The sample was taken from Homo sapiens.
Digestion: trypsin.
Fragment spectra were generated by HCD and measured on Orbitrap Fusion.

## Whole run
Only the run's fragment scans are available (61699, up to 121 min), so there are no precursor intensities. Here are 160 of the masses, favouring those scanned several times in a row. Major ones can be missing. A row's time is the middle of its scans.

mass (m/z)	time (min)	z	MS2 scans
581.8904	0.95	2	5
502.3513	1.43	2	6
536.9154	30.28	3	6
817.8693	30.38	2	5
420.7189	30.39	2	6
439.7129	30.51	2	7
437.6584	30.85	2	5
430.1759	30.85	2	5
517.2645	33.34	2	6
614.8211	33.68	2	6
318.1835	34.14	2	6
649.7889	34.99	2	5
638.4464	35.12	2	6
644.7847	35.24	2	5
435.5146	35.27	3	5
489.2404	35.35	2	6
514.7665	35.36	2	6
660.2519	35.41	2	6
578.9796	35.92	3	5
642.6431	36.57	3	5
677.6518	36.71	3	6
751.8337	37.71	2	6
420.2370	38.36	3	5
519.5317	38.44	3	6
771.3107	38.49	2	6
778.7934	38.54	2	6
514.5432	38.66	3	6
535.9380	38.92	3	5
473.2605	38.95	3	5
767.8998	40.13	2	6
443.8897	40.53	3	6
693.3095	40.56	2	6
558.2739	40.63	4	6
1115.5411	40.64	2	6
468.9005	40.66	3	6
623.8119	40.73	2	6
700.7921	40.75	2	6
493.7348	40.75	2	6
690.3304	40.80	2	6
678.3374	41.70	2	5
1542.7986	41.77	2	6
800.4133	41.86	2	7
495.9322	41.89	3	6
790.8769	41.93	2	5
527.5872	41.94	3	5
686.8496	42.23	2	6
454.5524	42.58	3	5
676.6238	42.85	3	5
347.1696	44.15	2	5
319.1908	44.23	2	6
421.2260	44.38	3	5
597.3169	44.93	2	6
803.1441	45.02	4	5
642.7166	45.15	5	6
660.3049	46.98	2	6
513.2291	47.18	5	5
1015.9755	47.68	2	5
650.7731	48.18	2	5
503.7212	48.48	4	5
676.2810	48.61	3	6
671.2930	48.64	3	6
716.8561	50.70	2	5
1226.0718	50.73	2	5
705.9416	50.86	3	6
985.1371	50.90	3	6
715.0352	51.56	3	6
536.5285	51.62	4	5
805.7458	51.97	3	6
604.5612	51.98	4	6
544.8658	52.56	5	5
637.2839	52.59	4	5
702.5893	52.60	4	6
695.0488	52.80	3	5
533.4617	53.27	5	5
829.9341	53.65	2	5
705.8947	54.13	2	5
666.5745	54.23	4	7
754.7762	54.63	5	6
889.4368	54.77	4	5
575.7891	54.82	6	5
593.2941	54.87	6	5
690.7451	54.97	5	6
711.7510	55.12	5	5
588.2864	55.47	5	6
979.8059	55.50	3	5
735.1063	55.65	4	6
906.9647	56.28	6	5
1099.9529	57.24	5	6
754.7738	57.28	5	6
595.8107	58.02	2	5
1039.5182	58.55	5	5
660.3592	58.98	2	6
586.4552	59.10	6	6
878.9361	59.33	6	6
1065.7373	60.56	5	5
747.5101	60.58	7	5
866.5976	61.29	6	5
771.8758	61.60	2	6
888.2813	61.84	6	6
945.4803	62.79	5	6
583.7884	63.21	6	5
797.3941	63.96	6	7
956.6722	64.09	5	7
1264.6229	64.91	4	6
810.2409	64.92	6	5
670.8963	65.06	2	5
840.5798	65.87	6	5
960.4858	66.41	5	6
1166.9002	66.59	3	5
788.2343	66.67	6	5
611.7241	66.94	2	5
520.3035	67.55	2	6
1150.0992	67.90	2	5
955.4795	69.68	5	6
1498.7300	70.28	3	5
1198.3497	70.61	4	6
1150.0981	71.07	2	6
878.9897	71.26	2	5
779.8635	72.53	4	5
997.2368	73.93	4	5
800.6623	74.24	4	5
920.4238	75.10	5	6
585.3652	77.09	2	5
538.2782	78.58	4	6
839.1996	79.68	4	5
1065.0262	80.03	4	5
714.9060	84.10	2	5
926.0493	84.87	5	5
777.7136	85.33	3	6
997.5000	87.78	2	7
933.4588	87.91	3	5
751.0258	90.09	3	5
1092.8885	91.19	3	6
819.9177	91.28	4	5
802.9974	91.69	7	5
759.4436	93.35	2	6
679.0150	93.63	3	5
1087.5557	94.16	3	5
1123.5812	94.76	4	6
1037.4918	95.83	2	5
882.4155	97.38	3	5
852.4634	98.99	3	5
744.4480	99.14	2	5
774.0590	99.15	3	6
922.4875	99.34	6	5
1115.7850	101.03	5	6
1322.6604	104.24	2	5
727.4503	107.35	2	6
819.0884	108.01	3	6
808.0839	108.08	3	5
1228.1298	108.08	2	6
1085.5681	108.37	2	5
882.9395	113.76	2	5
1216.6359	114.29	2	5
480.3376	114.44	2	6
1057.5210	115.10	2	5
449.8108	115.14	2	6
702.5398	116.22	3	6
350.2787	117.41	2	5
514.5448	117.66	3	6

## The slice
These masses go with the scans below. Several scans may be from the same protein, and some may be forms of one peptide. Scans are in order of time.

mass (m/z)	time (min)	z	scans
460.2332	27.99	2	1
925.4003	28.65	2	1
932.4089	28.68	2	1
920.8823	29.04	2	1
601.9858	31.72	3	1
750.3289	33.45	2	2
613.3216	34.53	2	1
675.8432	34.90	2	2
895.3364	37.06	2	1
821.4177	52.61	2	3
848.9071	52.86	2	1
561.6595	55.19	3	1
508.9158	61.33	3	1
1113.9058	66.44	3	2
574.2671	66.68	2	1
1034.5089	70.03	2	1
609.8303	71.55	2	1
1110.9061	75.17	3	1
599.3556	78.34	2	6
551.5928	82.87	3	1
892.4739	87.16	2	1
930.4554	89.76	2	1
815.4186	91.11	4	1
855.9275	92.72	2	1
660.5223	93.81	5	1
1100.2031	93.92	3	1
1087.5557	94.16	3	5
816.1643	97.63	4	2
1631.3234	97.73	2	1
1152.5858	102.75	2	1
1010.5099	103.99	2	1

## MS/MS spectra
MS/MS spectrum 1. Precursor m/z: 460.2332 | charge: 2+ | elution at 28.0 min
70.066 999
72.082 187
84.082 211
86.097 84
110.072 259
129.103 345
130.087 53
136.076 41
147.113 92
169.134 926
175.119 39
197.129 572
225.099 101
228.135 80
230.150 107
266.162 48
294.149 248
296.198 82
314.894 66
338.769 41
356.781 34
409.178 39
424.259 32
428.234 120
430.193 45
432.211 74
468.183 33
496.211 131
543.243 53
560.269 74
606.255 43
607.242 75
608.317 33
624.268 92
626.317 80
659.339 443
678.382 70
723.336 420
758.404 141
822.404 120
Fragment ions: 147.113 y1 +K, 294.149 y2 +M(+15.99), 409.178 y3 +D, 496.211 y4 +S, 624.268 y5 +Q, 723.336 y6 +V, 822.404 y7 +V, 197.129 b2 +PV, 296.198 b3 +V, 424.259 b4 +Q, 626.317 b6 +SD, 129.103 y1-H2O, 130.087 y1-NH3, 230.150 y2-CH4SO, 432.211 y4-CH4SO, 560.269 y5-CH4SO, 606.255 y5-H2O, 607.242 y5-NH3, 659.339 y6-CH4SO, 758.404 y7-CH4SO, 169.134 a2, 428.234 precursor-CH4SO^2, 228.135 internal-VQ, 430.193 internal-VQSD, 70.066 immonium P, 72.082 immonium V, 84.082 immonium K-NH3
Likeliest peptide: PVVQSDM(+15.99)K
Match confidence: 0.99
From: Heat shock 70 kDa protein 1A (HSPA1A, P0DMV8)

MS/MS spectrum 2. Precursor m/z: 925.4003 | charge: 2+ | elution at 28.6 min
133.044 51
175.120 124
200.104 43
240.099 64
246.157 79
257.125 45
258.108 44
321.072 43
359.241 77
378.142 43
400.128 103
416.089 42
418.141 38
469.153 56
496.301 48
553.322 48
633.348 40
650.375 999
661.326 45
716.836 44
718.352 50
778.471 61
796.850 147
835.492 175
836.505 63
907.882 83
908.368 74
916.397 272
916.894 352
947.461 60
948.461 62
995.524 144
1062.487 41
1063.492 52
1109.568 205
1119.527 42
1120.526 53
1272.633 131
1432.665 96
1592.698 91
Fragment ions: 175.120 y1 +R, 246.157 y2 +A, 359.241 y3 +L, 496.301 y4 +H, 553.322 y5 +G, 650.375 y6 +P, 778.471 y7 +K, 835.492 y8 +G, 995.524 y9 +C(+57.02), 1109.568 y10 +N, 1272.633 y11 +Y, 1432.665 y12 +C(+57.02), 716.836 y12^2, 1592.698 y13 +C(+57.02), 796.850 y13^2, 258.108 b2 +EQ, 418.141 b3 +C(+57.02), 633.348 y6-NH3, 240.099 b2-H2O, 400.128 b3-H2O, 916.397 precursor-H2O^2, 916.894 precursor-NH3^2, 321.072 internal-C(+57.02)C(+57.02), 133.044 immonium C(cam)
Likeliest peptide: EQC(+57.02)C(+57.02)YNC(+57.02)GKPGHLAR
Match confidence: 0.99
From: CCHC-type zinc finger nucleic acid binding protein (CNBP, P62633)

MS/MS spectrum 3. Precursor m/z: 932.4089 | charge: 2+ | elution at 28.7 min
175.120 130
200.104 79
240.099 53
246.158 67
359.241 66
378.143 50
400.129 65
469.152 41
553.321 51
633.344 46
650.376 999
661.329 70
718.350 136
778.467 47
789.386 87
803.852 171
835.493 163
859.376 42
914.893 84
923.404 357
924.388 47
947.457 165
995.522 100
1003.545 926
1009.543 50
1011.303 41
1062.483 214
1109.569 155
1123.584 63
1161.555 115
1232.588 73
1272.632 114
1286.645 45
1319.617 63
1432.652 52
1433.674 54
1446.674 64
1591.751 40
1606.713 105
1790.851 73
Relative to scan 2, the neutral mass is about 14.02 Da heavier. Recurring here: scan 2's y3, y5, y6, y7, y8, y9, y10 and y11. Shifted by that mass, divided by the ion's charge: scan 2's y12 to 1446.674, y13 to 1606.713, y13^2 to 803.852.
Fragment ions: 175.120 y1 +R, 246.158 y2 +A, 359.241 y3 +L, 553.321 y5 +GH, 650.376 y6 +P, 778.467 y7 +K, 835.493 y8 +G, 995.522 y9 +C(+57.02), 1109.569 y10 +N, 1272.632 y11 +Y, 1446.674 y12 +C(+71.04), 1606.713 y13 +C(+57.02), 803.852 y13^2, 633.344 y6-NH3, 859.376 y14-NH3^2, 240.099 b2-H2O, 400.129 b3-H2O, 1011.303 b7-H2O, 923.404 precursor-H2O^2
Likeliest peptide: EQC(+57.02)C(+71.04)YNC(+57.02)GKPGHLAR
Match confidence: 0.90
From: CCHC-type zinc finger nucleic acid binding protein (CNBP, P62633)

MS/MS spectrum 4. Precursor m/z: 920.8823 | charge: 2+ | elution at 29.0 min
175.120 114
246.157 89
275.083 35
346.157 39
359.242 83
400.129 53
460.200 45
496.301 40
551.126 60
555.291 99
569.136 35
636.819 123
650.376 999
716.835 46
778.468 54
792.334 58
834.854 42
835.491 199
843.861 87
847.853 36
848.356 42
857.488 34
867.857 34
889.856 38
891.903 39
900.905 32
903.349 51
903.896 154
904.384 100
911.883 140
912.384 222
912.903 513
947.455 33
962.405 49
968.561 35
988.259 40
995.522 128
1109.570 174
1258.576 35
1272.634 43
Compared with scan 2, this peptide measures about 9.04 Da lighter. Recurring here: that scan's y3, y4, y6, y7, y8, y9, y10 and y11. Moved by the same mass, divided by the ion's charge: that scan's y13^2 to 792.334.
Fragment ions: 175.120 y1 +R, 246.157 y2 +A, 359.242 y3 +L, 496.301 y4 +H, 650.376 y6 +PG, 778.468 y7 +K, 835.491 y8 +G, 995.522 y9 +C(+57.02), 1109.570 y10 +N, 555.291 y10^2, 1272.634 y11 +Y, 636.819 y11^2, 792.334 y13^2 +C(+57.02)C(+47.98), 569.136 b4, 847.853 y14-NH3^2, 400.129 b3-H2O, 551.126 b4-H2O, 988.259 b7-H2O, 911.883 precursor-H2O^2, 275.083 internal-NC(+57.02), 346.157 internal-C(+57.02)GK, 460.200 internal-NC(+57.02)GK, 848.356 y14-NH3^2 M+1, 912.384 precursor-H2O^2 M+1
Likeliest peptide: EQC(+57.02)C(+47.98)YNC(+57.02)GKPGHLAR
Match confidence: 0.90
From: CCHC-type zinc finger nucleic acid binding protein (CNBP, P62633)

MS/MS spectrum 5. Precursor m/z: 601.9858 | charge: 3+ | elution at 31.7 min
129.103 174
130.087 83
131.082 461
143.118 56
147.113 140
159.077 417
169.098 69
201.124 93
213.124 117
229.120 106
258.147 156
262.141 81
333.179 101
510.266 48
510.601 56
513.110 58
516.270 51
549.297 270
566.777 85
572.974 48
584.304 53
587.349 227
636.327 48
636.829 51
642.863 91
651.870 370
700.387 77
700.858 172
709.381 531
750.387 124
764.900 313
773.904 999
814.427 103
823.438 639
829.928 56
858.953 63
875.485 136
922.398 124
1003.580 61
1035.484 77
Fragment ions: 147.113 y1 +K, 262.141 y2 +D, 333.179 y3 +A, 875.485 y8, 1003.580 y9 +K, 587.349 y11^2 +GL, 651.870 y12^2 +E, 709.381 y13^2 +D, 773.904 y14^2 +E, 516.270 y14^3, 823.438 y15^2 +V, 549.297 y15^3, 858.953 y16^2 +A, 572.974 y16^3, 159.077 b2 +SA, 258.147 b3 +V, 129.103 y1-H2O, 130.087 y1-NH3, 642.863 y12-H2O^2, 764.900 y14-H2O^2, 814.427 y15-H2O^2, 131.082 a2, 201.124 internal-IS, 229.120 internal-VE
Likeliest peptide: SAVEDEGLKGK(+28.03)ISEADK
Match confidence: 0.80
From: Heat shock 70 kDa protein 1A (HSPA1A, P0DMV8), if the peptide is right

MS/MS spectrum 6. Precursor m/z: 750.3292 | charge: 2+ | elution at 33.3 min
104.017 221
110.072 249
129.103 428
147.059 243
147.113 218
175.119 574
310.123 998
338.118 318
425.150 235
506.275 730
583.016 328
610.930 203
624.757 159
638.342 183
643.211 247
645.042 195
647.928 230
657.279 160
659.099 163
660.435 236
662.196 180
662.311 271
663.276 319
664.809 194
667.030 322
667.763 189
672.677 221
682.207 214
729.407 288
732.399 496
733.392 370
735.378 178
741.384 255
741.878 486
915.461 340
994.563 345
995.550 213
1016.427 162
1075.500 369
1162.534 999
Fragment ions: 147.113 y1 +K, 729.407 y6, 1075.500 y9 +C(+57.02)GE, 1162.534 y10 +S, 338.118 b2 +C(+71.04)Y, 425.150 b3 +S, 129.103 y1-H2O, 147.059 a1, 310.123 a2, 110.072 immonium H
Likeliest peptide: C(+71.04)YSC(+57.02)GEFGHIQK
Match confidence: 0.40
From: CCHC-type zinc finger nucleic acid binding protein (CNBP, P62633), if the peptide is right

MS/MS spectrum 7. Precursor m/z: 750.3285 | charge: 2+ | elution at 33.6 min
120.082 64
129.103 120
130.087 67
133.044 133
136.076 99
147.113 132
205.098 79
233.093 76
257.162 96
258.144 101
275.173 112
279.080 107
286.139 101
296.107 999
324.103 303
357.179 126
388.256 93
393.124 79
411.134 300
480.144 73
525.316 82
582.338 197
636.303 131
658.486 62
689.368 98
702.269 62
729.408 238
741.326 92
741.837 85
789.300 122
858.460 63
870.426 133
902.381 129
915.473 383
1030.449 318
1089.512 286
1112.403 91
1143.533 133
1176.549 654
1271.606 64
Fragment ions: 147.113 y1 +K, 275.173 y2 +Q, 388.256 y3 +I, 525.316 y4 +H, 582.338 y5 +G, 729.408 y6 +F, 858.460 y7 +E, 915.473 y8 +G, 1089.512 y9 +C(+71.04), 1176.549 y10 +S, 324.103 b2 +C(+57.02)Y, 411.134 b3 +S, 1112.403 b9, 129.103 y1-H2O, 130.087 y1-NH3, 257.162 y2-H2O, 258.144 y2-NH3, 393.124 b3-H2O, 133.044 a1, 296.107 a2, 741.326 precursor-H2O^2, 205.098 internal-FG, 120.082 immonium F, 136.076 immonium Y
Likeliest peptide: C(+57.02)YSC(+71.04)GEFGHIQK
Match confidence: 0.90
From: CCHC-type zinc finger nucleic acid binding protein (CNBP, P62633)

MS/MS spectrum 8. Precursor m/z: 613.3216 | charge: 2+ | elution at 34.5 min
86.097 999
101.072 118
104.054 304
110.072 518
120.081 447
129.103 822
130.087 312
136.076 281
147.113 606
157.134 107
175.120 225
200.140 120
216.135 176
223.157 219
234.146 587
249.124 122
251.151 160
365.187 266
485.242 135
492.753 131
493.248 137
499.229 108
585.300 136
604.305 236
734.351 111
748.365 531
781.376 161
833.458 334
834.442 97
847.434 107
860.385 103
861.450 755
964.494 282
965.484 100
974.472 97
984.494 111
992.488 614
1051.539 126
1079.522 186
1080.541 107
Fragment ions: 147.113 y1 +K, 234.146 y2 +S, 365.187 y3 +M, 585.300 b5, 748.365 b6 +Y, 861.450 b7 +I, 992.488 b8 +M, 1079.522 b9 +S, 129.103 y1-H2O, 130.087 y1-NH3, 216.135 y2-H2O, 974.472 b8-H2O, 157.134 a2, 833.458 a7, 964.494 a8, 86.097 immonium L/I, 104.054 immonium M, 136.076 immonium Y
Likeliest peptide: ALRDEYIMSK
Match confidence: 0.99
From: Serine/threonine-protein kinase Chk2 (CHEK2, O96017)

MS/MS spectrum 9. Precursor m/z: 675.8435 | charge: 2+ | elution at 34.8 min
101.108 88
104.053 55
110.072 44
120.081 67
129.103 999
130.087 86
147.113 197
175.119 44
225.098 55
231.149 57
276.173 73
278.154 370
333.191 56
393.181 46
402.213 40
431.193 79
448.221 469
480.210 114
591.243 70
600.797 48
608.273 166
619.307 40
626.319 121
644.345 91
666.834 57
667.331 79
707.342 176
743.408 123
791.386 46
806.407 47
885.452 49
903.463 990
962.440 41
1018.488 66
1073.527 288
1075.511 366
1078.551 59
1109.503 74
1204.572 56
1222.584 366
Fragment ions: 147.113 y1 +K, 278.154 y2 +M, 393.181 y3 +D, 480.210 y4 +S, 608.273 y5 +Q, 707.342 y6 +V, 806.407 y7 +V, 903.463 y8 +P, 1018.488 y9 +D, 1075.511 y10 +G, 1222.584 y11 +F, 276.173 b2 +KF, 333.191 b3 +G, 448.221 b4 +D, 644.345 b6 +PV, 743.408 b7 +V, 1073.527 b10 +QSD, 1204.572 b11 +M, 129.103 y1-H2O, 130.087 y1-NH3, 591.243 y5-NH3, 885.452 y8-H2O, 431.193 b4-NH3, 101.108 a1, 666.834 precursor-H2O^2, 667.331 precursor-NH3^2, 626.319 internal-PVVQSD, 104.053 immonium M, 120.081 immonium F
Likeliest peptide: KFGDPVVQSDMK
Match confidence: 0.99
From: Heat shock 70 kDa protein 1A (HSPA1A, P0DMV8)

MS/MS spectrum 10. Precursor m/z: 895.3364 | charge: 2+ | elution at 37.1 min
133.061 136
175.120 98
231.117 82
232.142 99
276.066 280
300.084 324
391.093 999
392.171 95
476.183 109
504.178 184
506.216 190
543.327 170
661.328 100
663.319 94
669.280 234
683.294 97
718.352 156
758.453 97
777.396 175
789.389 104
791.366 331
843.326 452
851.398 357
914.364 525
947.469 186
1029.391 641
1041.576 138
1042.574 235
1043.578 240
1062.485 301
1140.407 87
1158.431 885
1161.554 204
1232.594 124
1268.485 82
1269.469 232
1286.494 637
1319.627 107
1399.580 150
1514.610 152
Fragment ions: 175.120 y1 +R, 232.142 y2 +G, 392.171 y3 +C(+57.02), 506.216 y4 +N, 669.280 y5 +Y, 843.326 y6 +C(+71.04), 914.364 y7 +A, 1029.391 y8 +D, 1158.431 y9 +E, 1286.494 y10 +Q, 1399.580 y11 +L, 1514.610 y12 +D, 276.066 b2 +DC(+57.02), 391.093 b3 +D, 504.178 b4 +L, 1268.485 y10-H2O, 1269.469 y10-NH3, 476.183 a4
Likeliest peptide: DC(+57.02)DLQEDAC(+71.04)YNC(+57.02)GR
Match confidence: 0.90
From: CCHC-type zinc finger nucleic acid binding protein (CNBP, P62633)

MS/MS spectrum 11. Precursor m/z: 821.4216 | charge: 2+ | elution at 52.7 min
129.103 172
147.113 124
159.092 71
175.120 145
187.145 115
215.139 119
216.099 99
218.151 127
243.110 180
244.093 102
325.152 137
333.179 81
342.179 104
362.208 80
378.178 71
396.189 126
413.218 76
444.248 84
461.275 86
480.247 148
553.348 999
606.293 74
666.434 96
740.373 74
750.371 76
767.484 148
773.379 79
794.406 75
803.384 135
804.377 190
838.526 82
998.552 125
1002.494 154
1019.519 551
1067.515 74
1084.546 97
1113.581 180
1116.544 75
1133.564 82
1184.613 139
Fragment ions: no ion series assigned
Likeliest peptide: unidentified

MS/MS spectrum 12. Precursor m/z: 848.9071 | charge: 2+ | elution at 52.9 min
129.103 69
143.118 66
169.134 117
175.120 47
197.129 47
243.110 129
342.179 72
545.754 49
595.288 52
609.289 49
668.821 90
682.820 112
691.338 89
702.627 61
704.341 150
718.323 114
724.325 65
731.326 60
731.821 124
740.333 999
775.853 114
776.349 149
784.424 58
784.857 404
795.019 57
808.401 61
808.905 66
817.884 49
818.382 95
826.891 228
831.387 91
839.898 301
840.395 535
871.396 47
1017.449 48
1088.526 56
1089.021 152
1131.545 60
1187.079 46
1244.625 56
Fragment ions: no ion series assigned
Likeliest peptide: no reliable match

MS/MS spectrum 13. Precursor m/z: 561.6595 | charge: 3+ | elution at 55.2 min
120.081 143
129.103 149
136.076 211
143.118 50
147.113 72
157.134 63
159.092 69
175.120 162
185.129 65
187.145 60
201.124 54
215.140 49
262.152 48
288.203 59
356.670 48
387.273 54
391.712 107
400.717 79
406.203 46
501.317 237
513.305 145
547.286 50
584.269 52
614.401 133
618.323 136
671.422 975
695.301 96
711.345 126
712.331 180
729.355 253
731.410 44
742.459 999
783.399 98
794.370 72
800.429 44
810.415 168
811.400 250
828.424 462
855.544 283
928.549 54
Fragment ions: 175.120 y1 +R, 288.203 y2 +L, 387.273 y3 +V, 501.317 y4 +N, 614.401 y5 +L, 671.422 y6 +G, 742.459 y7 +A, 855.544 y8 +I, 729.355 b7, 828.424 b8 +V, 584.269 b5-NH3, 711.345 b7-H2O, 712.331 b7-NH3, 356.670 b7-NH3^2, 810.415 b8-H2O, 811.400 b8-NH3, 406.203 b8-NH3^2, 800.429 a8, 157.134 internal-IA-CO, 185.129 internal-IA
Likeliest peptide: QATK(+57.02)DAGVIAGLNVLR
Match confidence: 0.45
Could also be: (+57.02)-QATKDAGVIAGLNVLR (0.25)
The site of the modification is ambiguous.
From: Heat shock 70 kDa protein 1A (HSPA1A, P0DMV8) (or a close relative), if the peptide is right

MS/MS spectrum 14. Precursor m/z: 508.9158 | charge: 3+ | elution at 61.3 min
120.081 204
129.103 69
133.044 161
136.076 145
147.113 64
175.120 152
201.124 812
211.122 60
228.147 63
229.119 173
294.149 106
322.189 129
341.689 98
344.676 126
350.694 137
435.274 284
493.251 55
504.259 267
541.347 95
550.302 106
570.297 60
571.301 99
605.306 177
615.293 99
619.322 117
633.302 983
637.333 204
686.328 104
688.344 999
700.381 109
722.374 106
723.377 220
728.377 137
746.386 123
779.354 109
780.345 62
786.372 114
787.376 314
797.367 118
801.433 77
Fragment ions: 175.120 y1 +R, 322.189 y2 +F, 435.274 y3 +L, 550.302 y4 +D, 637.333 y5 +S, 797.367 y6 +C(+57.02), 228.147 b2 +AR, 504.259 b4 +FE, 615.293 b5 +E(-18.01), 728.377 b6 +L, 619.322 y5-H2O, 779.354 y6-H2O, 780.345 y6-NH3, 211.122 b2-NH3, 700.381 a6, 120.081 immonium F, 133.044 immonium C(cam)
Likeliest peptide: ARFEE(-18.01)LC(+57.02)SDLFR
Match confidence: 0.55
Could also be: ARFEELC(+57.02)S(-18.01)DLFR (0.15)
The site of the modification is ambiguous.
From: Heat shock 70 kDa protein 1A (HSPA1A, P0DMV8) (or a close relative), if the peptide is right

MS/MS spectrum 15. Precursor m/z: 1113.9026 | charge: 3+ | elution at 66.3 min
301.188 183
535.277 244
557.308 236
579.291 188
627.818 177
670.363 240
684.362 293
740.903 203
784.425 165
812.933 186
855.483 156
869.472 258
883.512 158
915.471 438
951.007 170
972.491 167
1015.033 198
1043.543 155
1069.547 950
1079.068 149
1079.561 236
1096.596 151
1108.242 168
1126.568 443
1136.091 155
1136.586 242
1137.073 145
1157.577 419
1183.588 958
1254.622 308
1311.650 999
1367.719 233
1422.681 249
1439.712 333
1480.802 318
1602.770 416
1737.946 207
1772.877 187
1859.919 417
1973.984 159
Fragment ions: 301.188 y3 +GPK, 557.308 y6 +GAQ, 915.471 y10, 972.491 y11 +G, 1069.547 y12 +P, 535.277 y12^2, 1126.568 y13 +G, 1183.588 y14 +G, 1311.650 y16 +GA, 1439.712 y17 +Q, 1602.770 y18 +Y, 1772.877 y20 +GL, 1859.919 y21 +S, 883.512 b7, 1043.543 b8 +C(+57.02), 1157.577 b9 +N, 579.291 b9^2, 1254.622 b10 +P, 627.818 b10^2, 1367.719 b11 +I, 684.362 b11^2, 1480.802 b12 +I, 740.903 b12^2, 812.933 b14^2 +SG, 1737.946 b15 +L, 869.472 b15^2, 951.007 b16^2 +Y, 1015.033 b17^2 +Q, 1079.068 b19^2 +GA, 1136.091 b21^2 +GG, 1422.681 y17-NH3, 1108.242 precursor-NH3^3, 1079.561 b19^2 M+1, 1136.586 b21^2 M+1
Likeliest peptide: RKELEQVC(+57.02)NPIISGLYQGAGGPGPGGFGAQGPK
Match confidence: 0.99
From: Heat shock 70 kDa protein 1A (HSPA1A, P0DMV8)

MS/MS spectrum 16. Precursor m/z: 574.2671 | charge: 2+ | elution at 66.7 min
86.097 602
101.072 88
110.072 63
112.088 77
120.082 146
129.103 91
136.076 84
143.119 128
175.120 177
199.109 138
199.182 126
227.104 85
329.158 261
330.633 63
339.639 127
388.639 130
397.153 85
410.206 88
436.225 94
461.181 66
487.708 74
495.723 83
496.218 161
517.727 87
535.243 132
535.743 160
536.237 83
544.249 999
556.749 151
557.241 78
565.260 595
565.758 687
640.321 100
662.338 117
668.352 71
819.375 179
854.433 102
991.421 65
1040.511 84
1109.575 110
Fragment ions: 175.120 y1 +R, 640.321 y5, 397.153 y6^2 +D(+37.95), 461.181 y7^2 +Q, 517.727 y8^2 +L, 329.158 y3-NH3, 388.639 y6-NH3^2, 199.182 a2, 565.260 precursor-H2O^2, 565.758 precursor-NH3^2, 86.097 immonium L/I, 101.072 immonium Q, 112.088 immonium R-NH3, 120.082 immonium F
Likeliest peptide: LLQDFFNGR + a calcium ion in place of two protons (+37.947 Da) (site open)
Match confidence: 0.90
From: Heat shock 70 kDa protein 1A (HSPA1A, P0DMV8)

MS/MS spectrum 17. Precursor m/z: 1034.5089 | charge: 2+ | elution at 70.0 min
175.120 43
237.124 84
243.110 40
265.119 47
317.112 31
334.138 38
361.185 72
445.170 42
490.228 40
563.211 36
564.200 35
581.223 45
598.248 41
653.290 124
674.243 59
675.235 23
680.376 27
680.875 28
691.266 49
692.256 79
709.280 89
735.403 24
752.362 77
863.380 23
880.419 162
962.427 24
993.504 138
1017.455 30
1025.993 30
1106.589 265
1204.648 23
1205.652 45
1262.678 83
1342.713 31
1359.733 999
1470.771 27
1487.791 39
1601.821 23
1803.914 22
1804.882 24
Fragment ions: 175.120 y1 +R, 361.185 y3 +GE, 490.228 y4 +E, 653.290 y5 +Y, 752.362 y6 +V, 880.419 y7 +Q, 993.504 y8 +I, 1106.589 y9 +L, 1205.652 y10 +V, 1262.678 y11 +G, 1359.733 y12 +P, 680.376 y12^2, 1487.791 y13 +Q, 1601.821 y14 +N, 265.119 b2 +TY, 581.223 b5 +SDN, 709.280 b6 +Q, 962.427 b9 +PGV, 1342.713 y12-NH3, 1470.771 y13-NH3, 334.138 b3-H2O, 563.211 b5-H2O, 564.200 b5-NH3, 691.266 b6-H2O, 692.256 b6-NH3, 237.124 a2, 1025.993 precursor-NH3^2, 243.110 internal-NQ, 317.112 internal-SDN, 445.170 internal-SDNQ, 680.875 y12^2 M+1
Likeliest peptide: TYSDNQPGVLIQVYEGER
Match confidence: 0.99
From: Heat shock 70 kDa protein 1A (HSPA1A, P0DMV8) (or a close relative)

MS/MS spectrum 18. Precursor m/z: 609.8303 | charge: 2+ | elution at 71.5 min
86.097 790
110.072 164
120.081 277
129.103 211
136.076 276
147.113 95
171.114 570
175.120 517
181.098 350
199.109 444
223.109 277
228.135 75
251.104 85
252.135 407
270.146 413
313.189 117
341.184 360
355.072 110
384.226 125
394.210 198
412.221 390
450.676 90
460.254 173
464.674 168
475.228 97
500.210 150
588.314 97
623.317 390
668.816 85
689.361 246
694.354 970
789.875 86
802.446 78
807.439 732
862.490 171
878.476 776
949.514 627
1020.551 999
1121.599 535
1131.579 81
Fragment ions: 175.120 y1 +R, 460.254 y4 +GLD, 623.317 y5 +Y, 694.354 y6 +A, 807.439 y7 +I, 878.476 y8 +A, 949.514 y9 +A, 1020.551 y10 +A, 1121.599 y11 +T, 199.109 b2 +PT, 270.146 b3 +A, 341.184 b4 +A, 412.221 b5 +A, 181.098 b2-H2O, 252.135 b3-H2O, 394.210 b5-H2O, 171.114 a2, 313.189 a4, 384.226 a5, 86.097 immonium L/I, 136.076 immonium Y
Likeliest peptide: PTAAAIAYGLDR
Match confidence: 0.99
From: Heat shock 70 kDa protein 1A (HSPA1A, P0DMV8) (or a close relative)

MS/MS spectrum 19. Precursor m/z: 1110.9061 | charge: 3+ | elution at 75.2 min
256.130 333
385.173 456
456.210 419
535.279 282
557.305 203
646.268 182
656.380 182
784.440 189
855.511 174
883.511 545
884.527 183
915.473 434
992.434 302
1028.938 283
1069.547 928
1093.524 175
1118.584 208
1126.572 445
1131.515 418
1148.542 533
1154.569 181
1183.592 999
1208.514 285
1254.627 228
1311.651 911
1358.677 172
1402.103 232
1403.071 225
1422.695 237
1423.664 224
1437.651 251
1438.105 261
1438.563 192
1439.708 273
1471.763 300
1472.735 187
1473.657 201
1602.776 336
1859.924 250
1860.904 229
Fragment ions: 557.305 y6, 915.473 y10, 1069.547 y12 +PG, 535.279 y12^2, 1126.572 y13 +G, 1183.592 y14 +G, 1254.627 y15 +A, 1311.651 y16 +G, 1439.708 y17 +Q, 1602.776 y18 +Y, 1859.924 y21 +SGL, 656.380 b5, 784.440 b6 +Q, 883.511 b7 +V, 1148.542 b9 +C(+47.98)N, 1358.677 b11 +PI, 1471.763 b12 +I, 1422.695 y17-NH3, 1131.515 b9-NH3, 855.511 a7
Likeliest peptide: RKELEQVC(+47.98)NPIISGLYQGAGGPGPGGFGAQGPK
Match confidence: 0.40
From: Heat shock 70 kDa protein 1A (HSPA1A, P0DMV8), if the peptide is right

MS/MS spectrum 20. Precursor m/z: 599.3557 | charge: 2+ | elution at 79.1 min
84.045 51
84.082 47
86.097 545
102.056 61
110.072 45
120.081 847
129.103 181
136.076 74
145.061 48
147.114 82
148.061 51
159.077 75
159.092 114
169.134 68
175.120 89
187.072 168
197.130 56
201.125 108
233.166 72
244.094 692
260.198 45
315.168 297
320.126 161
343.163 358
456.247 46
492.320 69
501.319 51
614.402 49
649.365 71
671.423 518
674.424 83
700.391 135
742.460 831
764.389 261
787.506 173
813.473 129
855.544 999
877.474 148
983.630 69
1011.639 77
Fragment ions: 175.120 y1 +R, 501.319 y4 +NVL, 614.402 y5 +L, 671.423 y6 +G, 742.460 y7 +A, 855.544 y8 +I, 1011.639 y10 +GV, 187.072 b2 +DA, 244.094 b3 +G, 343.163 b4 +V, 456.247 b5 +I, 159.077 a2, 315.168 a4, 86.097 immonium L/I
Likeliest peptide: DAGVIAGLNVLR
Match confidence: 0.99
From: Heat shock 70 kDa protein 1A (HSPA1A, P0DMV8) (or a close relative)
Likely interfering peptide: DGFIDLM(+15.99)ELK/2 at m/z 598.80, with 147.114 y1, 260.198 y2, 320.126 b3, 649.365 y5, 764.389 y6, 877.474 y7

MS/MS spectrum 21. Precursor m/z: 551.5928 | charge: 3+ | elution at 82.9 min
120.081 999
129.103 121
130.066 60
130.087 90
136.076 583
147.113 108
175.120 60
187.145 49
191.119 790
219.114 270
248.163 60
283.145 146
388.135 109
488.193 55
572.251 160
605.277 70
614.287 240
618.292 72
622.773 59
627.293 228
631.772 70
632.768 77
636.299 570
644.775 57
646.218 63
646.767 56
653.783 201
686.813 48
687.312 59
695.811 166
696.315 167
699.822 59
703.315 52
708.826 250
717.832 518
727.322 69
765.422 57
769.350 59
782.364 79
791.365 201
Fragment ions: 147.113 y1 +K, 248.163 y2 +T, 765.422 y7, 636.299 y11^2, 717.832 y12^2 +Y, 791.365 y13^2 +F, 219.114 b2 +AF, 129.103 y1-H2O, 130.087 y1-NH3, 627.293 y11-H2O^2, 708.826 y12-H2O^2, 782.364 y13-H2O^2, 191.119 a2, 120.081 immonium F, 136.076 immonium Y
Likeliest peptide: AFYPEEISSMVLTK and a calcium ion in place of two protons (+37.947 Da), position not fixed by the fragments
Match confidence: 0.40
From: Heat shock 70 kDa protein 1A (HSPA1A, P0DMV8) (or a close relative), if the peptide is right

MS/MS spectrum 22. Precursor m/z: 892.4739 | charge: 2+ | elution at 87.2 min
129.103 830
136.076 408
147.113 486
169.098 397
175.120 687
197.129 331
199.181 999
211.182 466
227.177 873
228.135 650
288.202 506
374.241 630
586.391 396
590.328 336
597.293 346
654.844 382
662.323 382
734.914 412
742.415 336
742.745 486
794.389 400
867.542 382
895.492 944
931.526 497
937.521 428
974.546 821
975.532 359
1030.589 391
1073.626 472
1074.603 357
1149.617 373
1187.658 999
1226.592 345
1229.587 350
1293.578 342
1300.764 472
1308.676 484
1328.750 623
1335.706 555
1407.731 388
Fragment ions: 147.113 y1 +K, 974.546 y8, 1073.626 y9 +V, 1187.658 y10 +N, 1300.764 y11 +L, 734.914 y13^2 +PA, 597.293 b6, 129.103 y1-H2O
Likeliest peptide: EADPALNVETEIEILK
Match confidence: 0.90
From: Serine/threonine-protein kinase Chk2 (CHEK2, O96017)

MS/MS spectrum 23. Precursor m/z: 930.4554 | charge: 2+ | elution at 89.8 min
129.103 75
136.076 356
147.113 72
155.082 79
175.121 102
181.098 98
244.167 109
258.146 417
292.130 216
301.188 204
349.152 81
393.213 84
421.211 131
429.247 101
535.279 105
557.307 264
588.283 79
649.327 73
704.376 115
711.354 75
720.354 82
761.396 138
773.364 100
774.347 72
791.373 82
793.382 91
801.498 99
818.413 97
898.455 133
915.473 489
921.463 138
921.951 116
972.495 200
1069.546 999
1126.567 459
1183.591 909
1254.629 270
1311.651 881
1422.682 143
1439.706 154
Compared with scan 15, this peptide measures about 1479.79 Da lighter. The peaks in common include scan 15's y10, y11, y12, y12^2, y13, y14, y16 and y17.
Fragment ions: 147.113 y1 +K, 244.167 y2 +P, 301.188 y3 +G, 429.247 y4 +Q, 557.307 y6 +GA, 704.376 y7 +F, 761.396 y8 +G, 818.413 y9 +G, 915.473 y10 +P, 972.495 y11 +G, 1069.546 y12 +P, 535.279 y12^2, 1126.567 y13 +G, 1183.591 y14 +G, 1254.629 y15 +A, 1311.651 y16 +G, 1439.706 y17 +Q, 720.354 y17^2, 258.146 b3 +SGL, 421.211 b4 +Y, 791.373 b9, 129.103 y1-H2O, 898.455 y10-NH3, 1422.682 y17-NH3, 793.382 y18-NH3^2, 588.283 b6-H2O, 773.364 b9-H2O, 774.347 b9-NH3, 393.213 a4, 921.463 precursor-H2O^2, 921.951 precursor-NH3^2, 155.082 internal-GP, 292.130 internal-YQ, 349.152 internal-YQG, 136.076 immonium Y
Likeliest peptide: SGLYQGAGGPGPGGFGAQGPK
Match confidence: 0.99
From: Heat shock 70 kDa protein 1A (HSPA1A, P0DMV8)

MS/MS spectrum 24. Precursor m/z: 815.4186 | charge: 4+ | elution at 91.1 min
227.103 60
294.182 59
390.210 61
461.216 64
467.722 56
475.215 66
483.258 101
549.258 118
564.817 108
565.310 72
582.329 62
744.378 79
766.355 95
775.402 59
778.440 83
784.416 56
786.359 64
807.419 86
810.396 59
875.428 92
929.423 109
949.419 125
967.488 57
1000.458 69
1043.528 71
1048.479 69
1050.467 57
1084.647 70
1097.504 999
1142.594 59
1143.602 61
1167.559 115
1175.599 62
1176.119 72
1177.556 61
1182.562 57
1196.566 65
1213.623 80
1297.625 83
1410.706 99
Fragment ions: 390.210 y3 +SQR, 766.355 y6 +FND, 929.423 y7 +Y, 1000.458 y8 +A, 1097.504 y9 +P, 549.258 y9^2, 1196.566 y10 +V, 1297.625 y11 +T, 1410.706 y12 +I, 467.722 b8^2, 875.428 b16^2, 483.258 internal-PVTNA, 582.329 internal-PVTNAV
Likeliest peptide: M(+15.99)KE(-18.01)IAEAYLGYPVTNAVITVPAYFNDSQR
Match confidence: 0.15
Could also be: M(+15.99)KEIAE(-18.01)AYLGYPVTNAVITVPAYFNDSQR (0.15)
The site of the modification is ambiguous.
From: Heat shock 70 kDa protein 1A (HSPA1A, P0DMV8), if the peptide is right

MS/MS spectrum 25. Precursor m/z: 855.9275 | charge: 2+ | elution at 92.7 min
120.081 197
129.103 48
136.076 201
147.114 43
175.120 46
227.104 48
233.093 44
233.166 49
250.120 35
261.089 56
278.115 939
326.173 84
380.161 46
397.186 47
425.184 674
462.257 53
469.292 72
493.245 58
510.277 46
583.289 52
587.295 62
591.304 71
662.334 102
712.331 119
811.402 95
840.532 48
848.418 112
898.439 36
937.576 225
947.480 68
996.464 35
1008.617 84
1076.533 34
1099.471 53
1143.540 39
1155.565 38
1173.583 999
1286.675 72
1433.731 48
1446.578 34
Fragment ions: 147.114 y1 +K, 462.257 y4 +VSE, 591.304 y5 +E, 662.334 y6 +A, 848.418 y7 +W, 947.480 y8 +V, 1076.533 y9 +E, 1173.583 y10 +P, 587.295 y10^2, 1286.675 y11 +I, 1433.731 y12 +F, 278.115 b2 +YN, 425.184 b3 +F, 129.103 y1-H2O, 1155.565 y10-H2O, 261.089 b2-NH3, 250.120 a2, 397.186 a3, 227.104 internal-PE, 326.173 internal-PEV, 583.289 internal-PEVWA, 712.331 internal-PEVWAE, 120.081 immonium F, 136.076 immonium Y
Likeliest peptide: YNFIPEVWAEVSEK
Match confidence: 0.99
From: Serine/threonine-protein kinase Chk2 (CHEK2, O96017)

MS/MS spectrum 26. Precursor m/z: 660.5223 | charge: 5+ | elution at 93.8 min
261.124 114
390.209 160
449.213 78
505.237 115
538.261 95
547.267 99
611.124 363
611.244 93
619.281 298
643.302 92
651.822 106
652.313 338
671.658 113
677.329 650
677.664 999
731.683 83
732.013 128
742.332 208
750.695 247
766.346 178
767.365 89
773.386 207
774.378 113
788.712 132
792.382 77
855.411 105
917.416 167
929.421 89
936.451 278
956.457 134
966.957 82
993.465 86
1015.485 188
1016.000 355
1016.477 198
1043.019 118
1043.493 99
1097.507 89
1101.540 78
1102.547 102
Fragment ions: no ion series assigned
Likeliest peptide: none found

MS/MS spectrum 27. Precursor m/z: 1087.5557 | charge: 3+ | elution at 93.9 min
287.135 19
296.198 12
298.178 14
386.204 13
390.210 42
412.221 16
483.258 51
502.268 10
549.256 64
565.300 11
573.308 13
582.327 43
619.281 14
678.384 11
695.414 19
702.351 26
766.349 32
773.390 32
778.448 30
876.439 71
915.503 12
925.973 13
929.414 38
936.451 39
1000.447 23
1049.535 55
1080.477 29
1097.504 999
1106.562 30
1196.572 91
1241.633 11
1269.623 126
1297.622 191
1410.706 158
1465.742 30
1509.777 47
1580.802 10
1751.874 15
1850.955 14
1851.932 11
Fragment ions: 390.210 y3 +SQR, 619.281 y5 +ND, 766.349 y6 +F, 929.414 y7 +Y, 1000.447 y8 +A, 1097.504 y9 +P, 549.256 y9^2, 1196.572 y10 +V, 1297.622 y11 +T, 1410.706 y12 +I, 1509.777 y13 +V, 1580.802 y14 +A, 502.268 b4, 573.308 b5 +A, 702.351 b6 +E, 773.390 b7 +A, 936.451 b8 +Y, 1049.535 b9 +L, 1106.562 b10 +G, 1269.623 b11 +Y, 1465.742 b13 +PV, 1751.874 b16 +TNA, 876.439 b16^2, 1850.955 b17 +V, 925.973 b17^2, 1080.477 y9-NH3, 1241.633 a11, 287.135 internal-TNA, 298.178 internal-PVT, 386.204 internal-VTNA, 412.221 internal-PVTN, 483.258 internal-PVTNA, 582.327 internal-PVTNAV
Likeliest peptide: MKEIAEAYLGYPVTNAVITVPAYFNDSQR
Match confidence: 0.99
From: Heat shock 70 kDa protein 1A (HSPA1A, P0DMV8)

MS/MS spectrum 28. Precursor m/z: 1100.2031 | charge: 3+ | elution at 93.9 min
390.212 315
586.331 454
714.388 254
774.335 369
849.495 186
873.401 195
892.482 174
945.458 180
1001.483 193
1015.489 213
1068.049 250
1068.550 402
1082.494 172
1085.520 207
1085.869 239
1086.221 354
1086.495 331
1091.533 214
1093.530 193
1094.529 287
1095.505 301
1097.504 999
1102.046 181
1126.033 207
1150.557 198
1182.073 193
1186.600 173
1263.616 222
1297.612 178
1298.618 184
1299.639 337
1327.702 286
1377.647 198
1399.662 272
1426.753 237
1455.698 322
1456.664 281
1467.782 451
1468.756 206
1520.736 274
Fragment ions: no ion series assigned
Likeliest peptide: no confident match

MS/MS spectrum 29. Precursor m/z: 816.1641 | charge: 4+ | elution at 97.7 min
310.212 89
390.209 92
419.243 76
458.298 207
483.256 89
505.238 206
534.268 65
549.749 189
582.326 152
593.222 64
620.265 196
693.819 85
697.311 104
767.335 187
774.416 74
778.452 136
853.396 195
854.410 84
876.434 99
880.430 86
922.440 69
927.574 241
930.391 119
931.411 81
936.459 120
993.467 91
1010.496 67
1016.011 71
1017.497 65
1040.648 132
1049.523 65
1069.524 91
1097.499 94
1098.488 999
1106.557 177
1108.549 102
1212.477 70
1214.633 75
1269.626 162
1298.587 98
Relative to scan 27, the neutral mass is about 0.98 Da heavier. Shared peaks include scan 27's b8, b9, b10, b11, b16^2 and y3. Shifted by that mass, divided by the ion's charge: that scan's y5 to 620.265, y6 to 767.335, y7 to 930.391, y9 to 1098.488, y9^2 to 549.749.
Fragment ions: 390.209 y3 +SQR, 505.238 y4 +D, 620.265 y5 +N(+0.98), 767.335 y6 +F, 930.391 y7 +Y, 1098.488 y9 +PA, 549.749 y9^2, 1298.587 y11 +TV, 936.459 b8, 1049.523 b9 +L, 1106.557 b10 +G, 1269.626 b11 +Y, 876.434 b16^2, 1069.524 y19-H2O^2, 483.256 internal-PVTNA, 582.326 internal-PVTNAV
Likeliest peptide: MKEIAEAYLGYPVTNAVITVPAYFN(+0.98)DSQR
Match confidence: 0.90
From: Heat shock 70 kDa protein 1A (HSPA1A, P0DMV8)

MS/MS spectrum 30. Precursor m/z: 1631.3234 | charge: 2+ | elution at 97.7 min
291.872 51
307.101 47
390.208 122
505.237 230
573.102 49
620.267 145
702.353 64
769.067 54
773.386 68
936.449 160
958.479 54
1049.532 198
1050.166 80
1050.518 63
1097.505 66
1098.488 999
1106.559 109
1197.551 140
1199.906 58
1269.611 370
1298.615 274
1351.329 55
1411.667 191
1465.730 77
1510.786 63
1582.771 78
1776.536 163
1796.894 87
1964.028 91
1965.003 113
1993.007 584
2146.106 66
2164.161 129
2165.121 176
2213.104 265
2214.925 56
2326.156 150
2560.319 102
The same neutral mass as scan 29, in a different charge state and at about the same time. Shared peaks include that scan's b9, b10, b11, y3, y4, y5, y9 and y11.
Fragment ions: 390.208 y3 +SQR, 505.237 y4 +D, 620.267 y5 +N(+0.98), 1098.488 y9, 1197.551 y10 +V, 1298.615 y11 +T, 1411.667 y12 +I, 1796.894 y16, 1993.007 y18 +PV, 2213.104 y20 +GY, 2326.156 y21 +L, 2560.319 y23 +AY, 702.353 b6, 773.386 b7 +A, 936.449 b8 +Y, 1049.532 b9 +L, 1106.559 b10 +G, 1269.611 b11 +Y, 1465.730 b13 +PV, 1964.028 b18, 2164.161 b20 +TV, 2146.106 b20-H2O
Likeliest peptide: MKEIAEAYLGYPVTNAVITVPAYFN(+0.98)DSQR
Match confidence: 0.99
From: Heat shock 70 kDa protein 1A (HSPA1A, P0DMV8)

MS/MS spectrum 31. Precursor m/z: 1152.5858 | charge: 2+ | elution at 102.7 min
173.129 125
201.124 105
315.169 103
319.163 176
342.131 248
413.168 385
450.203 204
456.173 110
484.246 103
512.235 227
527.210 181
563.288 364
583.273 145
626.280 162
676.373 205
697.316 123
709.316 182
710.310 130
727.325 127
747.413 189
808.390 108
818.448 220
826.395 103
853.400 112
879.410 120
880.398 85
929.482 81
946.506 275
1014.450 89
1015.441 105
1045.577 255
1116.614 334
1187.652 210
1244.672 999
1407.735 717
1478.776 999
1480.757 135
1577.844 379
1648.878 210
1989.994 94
Fragment ions: 319.163 y3 +GDK, 450.203 y4 +M, 563.288 y5 +L, 676.373 y6 +I, 747.413 y7 +A, 818.448 y8 +A, 946.506 y9 +Q, 1045.577 y10 +V, 1116.614 y11 +A, 1187.652 y12 +A, 1244.672 y13 +G, 1407.735 y14 +Y, 1478.776 y15 +A, 1577.844 y16 +V, 1648.878 y17 +A, 1989.994 y20 +PDE, 201.124 b2 +SI, 315.169 b3 +N, 727.325 b7, 826.395 b8 +V, 929.482 y9-NH3, 709.316 b7-H2O, 808.390 b8-H2O, 173.129 a2, 342.131 internal-PDE, 413.168 internal-PDEA, 456.173 internal-NPDE, 512.235 internal-PDEAV, 583.273 internal-PDEAVA
Likeliest peptide: SINPDEAVAYGAAVQAAILMGDK
Match confidence: 0.99
From: Heat shock 70 kDa protein 1A (HSPA1A, P0DMV8) (or a close relative)

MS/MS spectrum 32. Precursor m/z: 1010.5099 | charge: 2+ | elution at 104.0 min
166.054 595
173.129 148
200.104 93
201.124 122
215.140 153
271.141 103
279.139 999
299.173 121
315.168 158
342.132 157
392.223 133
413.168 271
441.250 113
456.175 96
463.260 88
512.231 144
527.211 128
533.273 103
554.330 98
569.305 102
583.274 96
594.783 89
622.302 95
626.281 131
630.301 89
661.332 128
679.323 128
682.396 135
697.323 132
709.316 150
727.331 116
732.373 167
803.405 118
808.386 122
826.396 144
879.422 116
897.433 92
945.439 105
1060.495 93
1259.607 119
Compared with scan 31, this peptide measures about 284.15 Da lighter. The peaks in common include that scan's b2, b3, b7 and b8. Shifted by that mass: that scan's y4 to 166.054 (y1 here), y5 to 279.139 (y2 here), y6 to 392.223 (y3 here), y7 to 463.260 (y4 here).
Fragment ions: 166.054 y1 +M(+15.99), 279.139 y2 +L, 392.223 y3 +I, 463.260 y4 +A, 201.124 b2 +SI, 315.168 b3 +N, 727.331 b7, 826.396 b8 +V, 897.433 b9 +A, 1060.495 b10 +Y, 1259.607 b13 +GAA, 215.140 y2-CH4SO, 709.316 b7-H2O, 808.386 b8-H2O, 879.422 b9-H2O, 173.129 a2, 200.104 internal-QA, 271.141 internal-QAA, 299.173 internal-AVQ, 342.132 internal-PDE, 413.168 internal-PDEA, 456.175 internal-NPDE, 583.274 internal-PDEAVA
Likeliest peptide: SINPDEAVAYGAAVQAAILM(+15.99)
Match confidence: 0.99
From: Heat shock 70 kDa protein 1A (HSPA1A, P0DMV8) (or a close relative)

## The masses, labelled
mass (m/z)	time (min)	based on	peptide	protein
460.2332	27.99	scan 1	PVVQSDM(+15.99)K	HSPA1A
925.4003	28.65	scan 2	EQC(+57.02)C(+57.02)YNC(+57.02)GKPGHLAR	CNBP
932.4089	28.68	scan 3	EQC(+57.02)C(+71.04)YNC(+57.02)GKPGHLAR	CNBP
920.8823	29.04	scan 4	EQC(+57.02)C(+47.98)YNC(+57.02)GKPGHLAR	CNBP
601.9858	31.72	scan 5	SAVEDEGLKGK(+28.03)ISEADK (uncertain)	HSPA1A, if the peptide is right
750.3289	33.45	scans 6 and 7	C(+57.02)YSC(+71.04)GEFGHIQK	CNBP
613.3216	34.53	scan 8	ALRDEYIMSK	CHEK2
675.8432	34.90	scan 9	KFGDPVVQSDMK	HSPA1A
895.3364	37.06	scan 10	DC(+57.02)DLQEDAC(+71.04)YNC(+57.02)GR	CNBP
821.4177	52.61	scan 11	no label	-
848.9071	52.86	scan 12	no label	-
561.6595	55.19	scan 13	QATK(+57.02)DAGVIAGLNVLR (only a guess)	HSPA1A (or a close relative), if the peptide is right
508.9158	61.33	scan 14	ARFEE(-18.01)LC(+57.02)SDLFR (uncertain)	HSPA1A (or a close relative), if the peptide is right
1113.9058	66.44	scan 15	RKELEQVC(+57.02)NPIISGLYQGAGGPGPGGFGAQGPK	HSPA1A
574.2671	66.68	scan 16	LLQDFFNGR plus a calcium ion in place of two protons (+37.947 Da), site not determined	HSPA1A
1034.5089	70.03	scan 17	TYSDNQPGVLIQVYEGER	HSPA1A (or a close relative)
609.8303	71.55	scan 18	PTAAAIAYGLDR	HSPA1A (or a close relative)
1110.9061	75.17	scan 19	RKELEQVC(+47.98)NPIISGLYQGAGGPGPGGFGAQGPK (only a guess)	HSPA1A, if the peptide is right
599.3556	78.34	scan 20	DAGVIAGLNVLR	HSPA1A (or a close relative)
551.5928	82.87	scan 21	AFYPEEISSMVLTK plus a calcium ion in place of two protons (+37.947 Da), site not determined (only a guess)	HSPA1A (or a close relative), if the peptide is right
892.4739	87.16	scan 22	EADPALNVETEIEILK	CHEK2
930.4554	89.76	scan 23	SGLYQGAGGPGPGGFGAQGPK	HSPA1A
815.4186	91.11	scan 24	M(+15.99)KE(-18.01)IAEAYLGYPVTNAVITVPAYFNDSQR (only a guess)	HSPA1A, if the peptide is right
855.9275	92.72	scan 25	YNFIPEVWAEVSEK	CHEK2
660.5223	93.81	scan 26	no label	-
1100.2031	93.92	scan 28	no label	-
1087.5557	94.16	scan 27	MKEIAEAYLGYPVTNAVITVPAYFNDSQR	HSPA1A
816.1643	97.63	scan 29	MKEIAEAYLGYPVTNAVITVPAYFN(+0.98)DSQR	HSPA1A
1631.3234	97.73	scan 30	MKEIAEAYLGYPVTNAVITVPAYFN(+0.98)DSQR	HSPA1A
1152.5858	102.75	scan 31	SINPDEAVAYGAAVQAAILMGDK	HSPA1A (or a close relative)
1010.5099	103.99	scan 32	SINPDEAVAYGAAVQAAILM(+15.99)	HSPA1A (or a close relative)

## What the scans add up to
- Scans 1, 9, 15, 16, 17, 18, 20, 23, 27, 29, 30, 31 and 32: 11 peptides of Heat shock 70 kDa protein 1A (HSPA1A, P0DMV8). These scans cover residues 77-88, 127-155, 160-171, 176-187, 349-357, 362-384, 430-447 and 596-628 of its 641 residues. 5 of the peptides could also come from a close relative. Scans 5, 13, 14, 19, 21 and 24 may belong here too.
- Scans 2, 3, 4, 7 and 10: 3 peptides of CCHC-type zinc finger nucleic acid binding protein (CNBP, P62633). These scans cover residues 66-79, 95-109 and 119-130 of its 177 residues. Scan 6 may belong here too.
- Scans 8, 22 and 25: 3 peptides of Serine/threonine-protein kinase Chk2 (CHEK2, O96017). These scans cover residues 215-224, 263-278 and 445-458 of its 543 residues.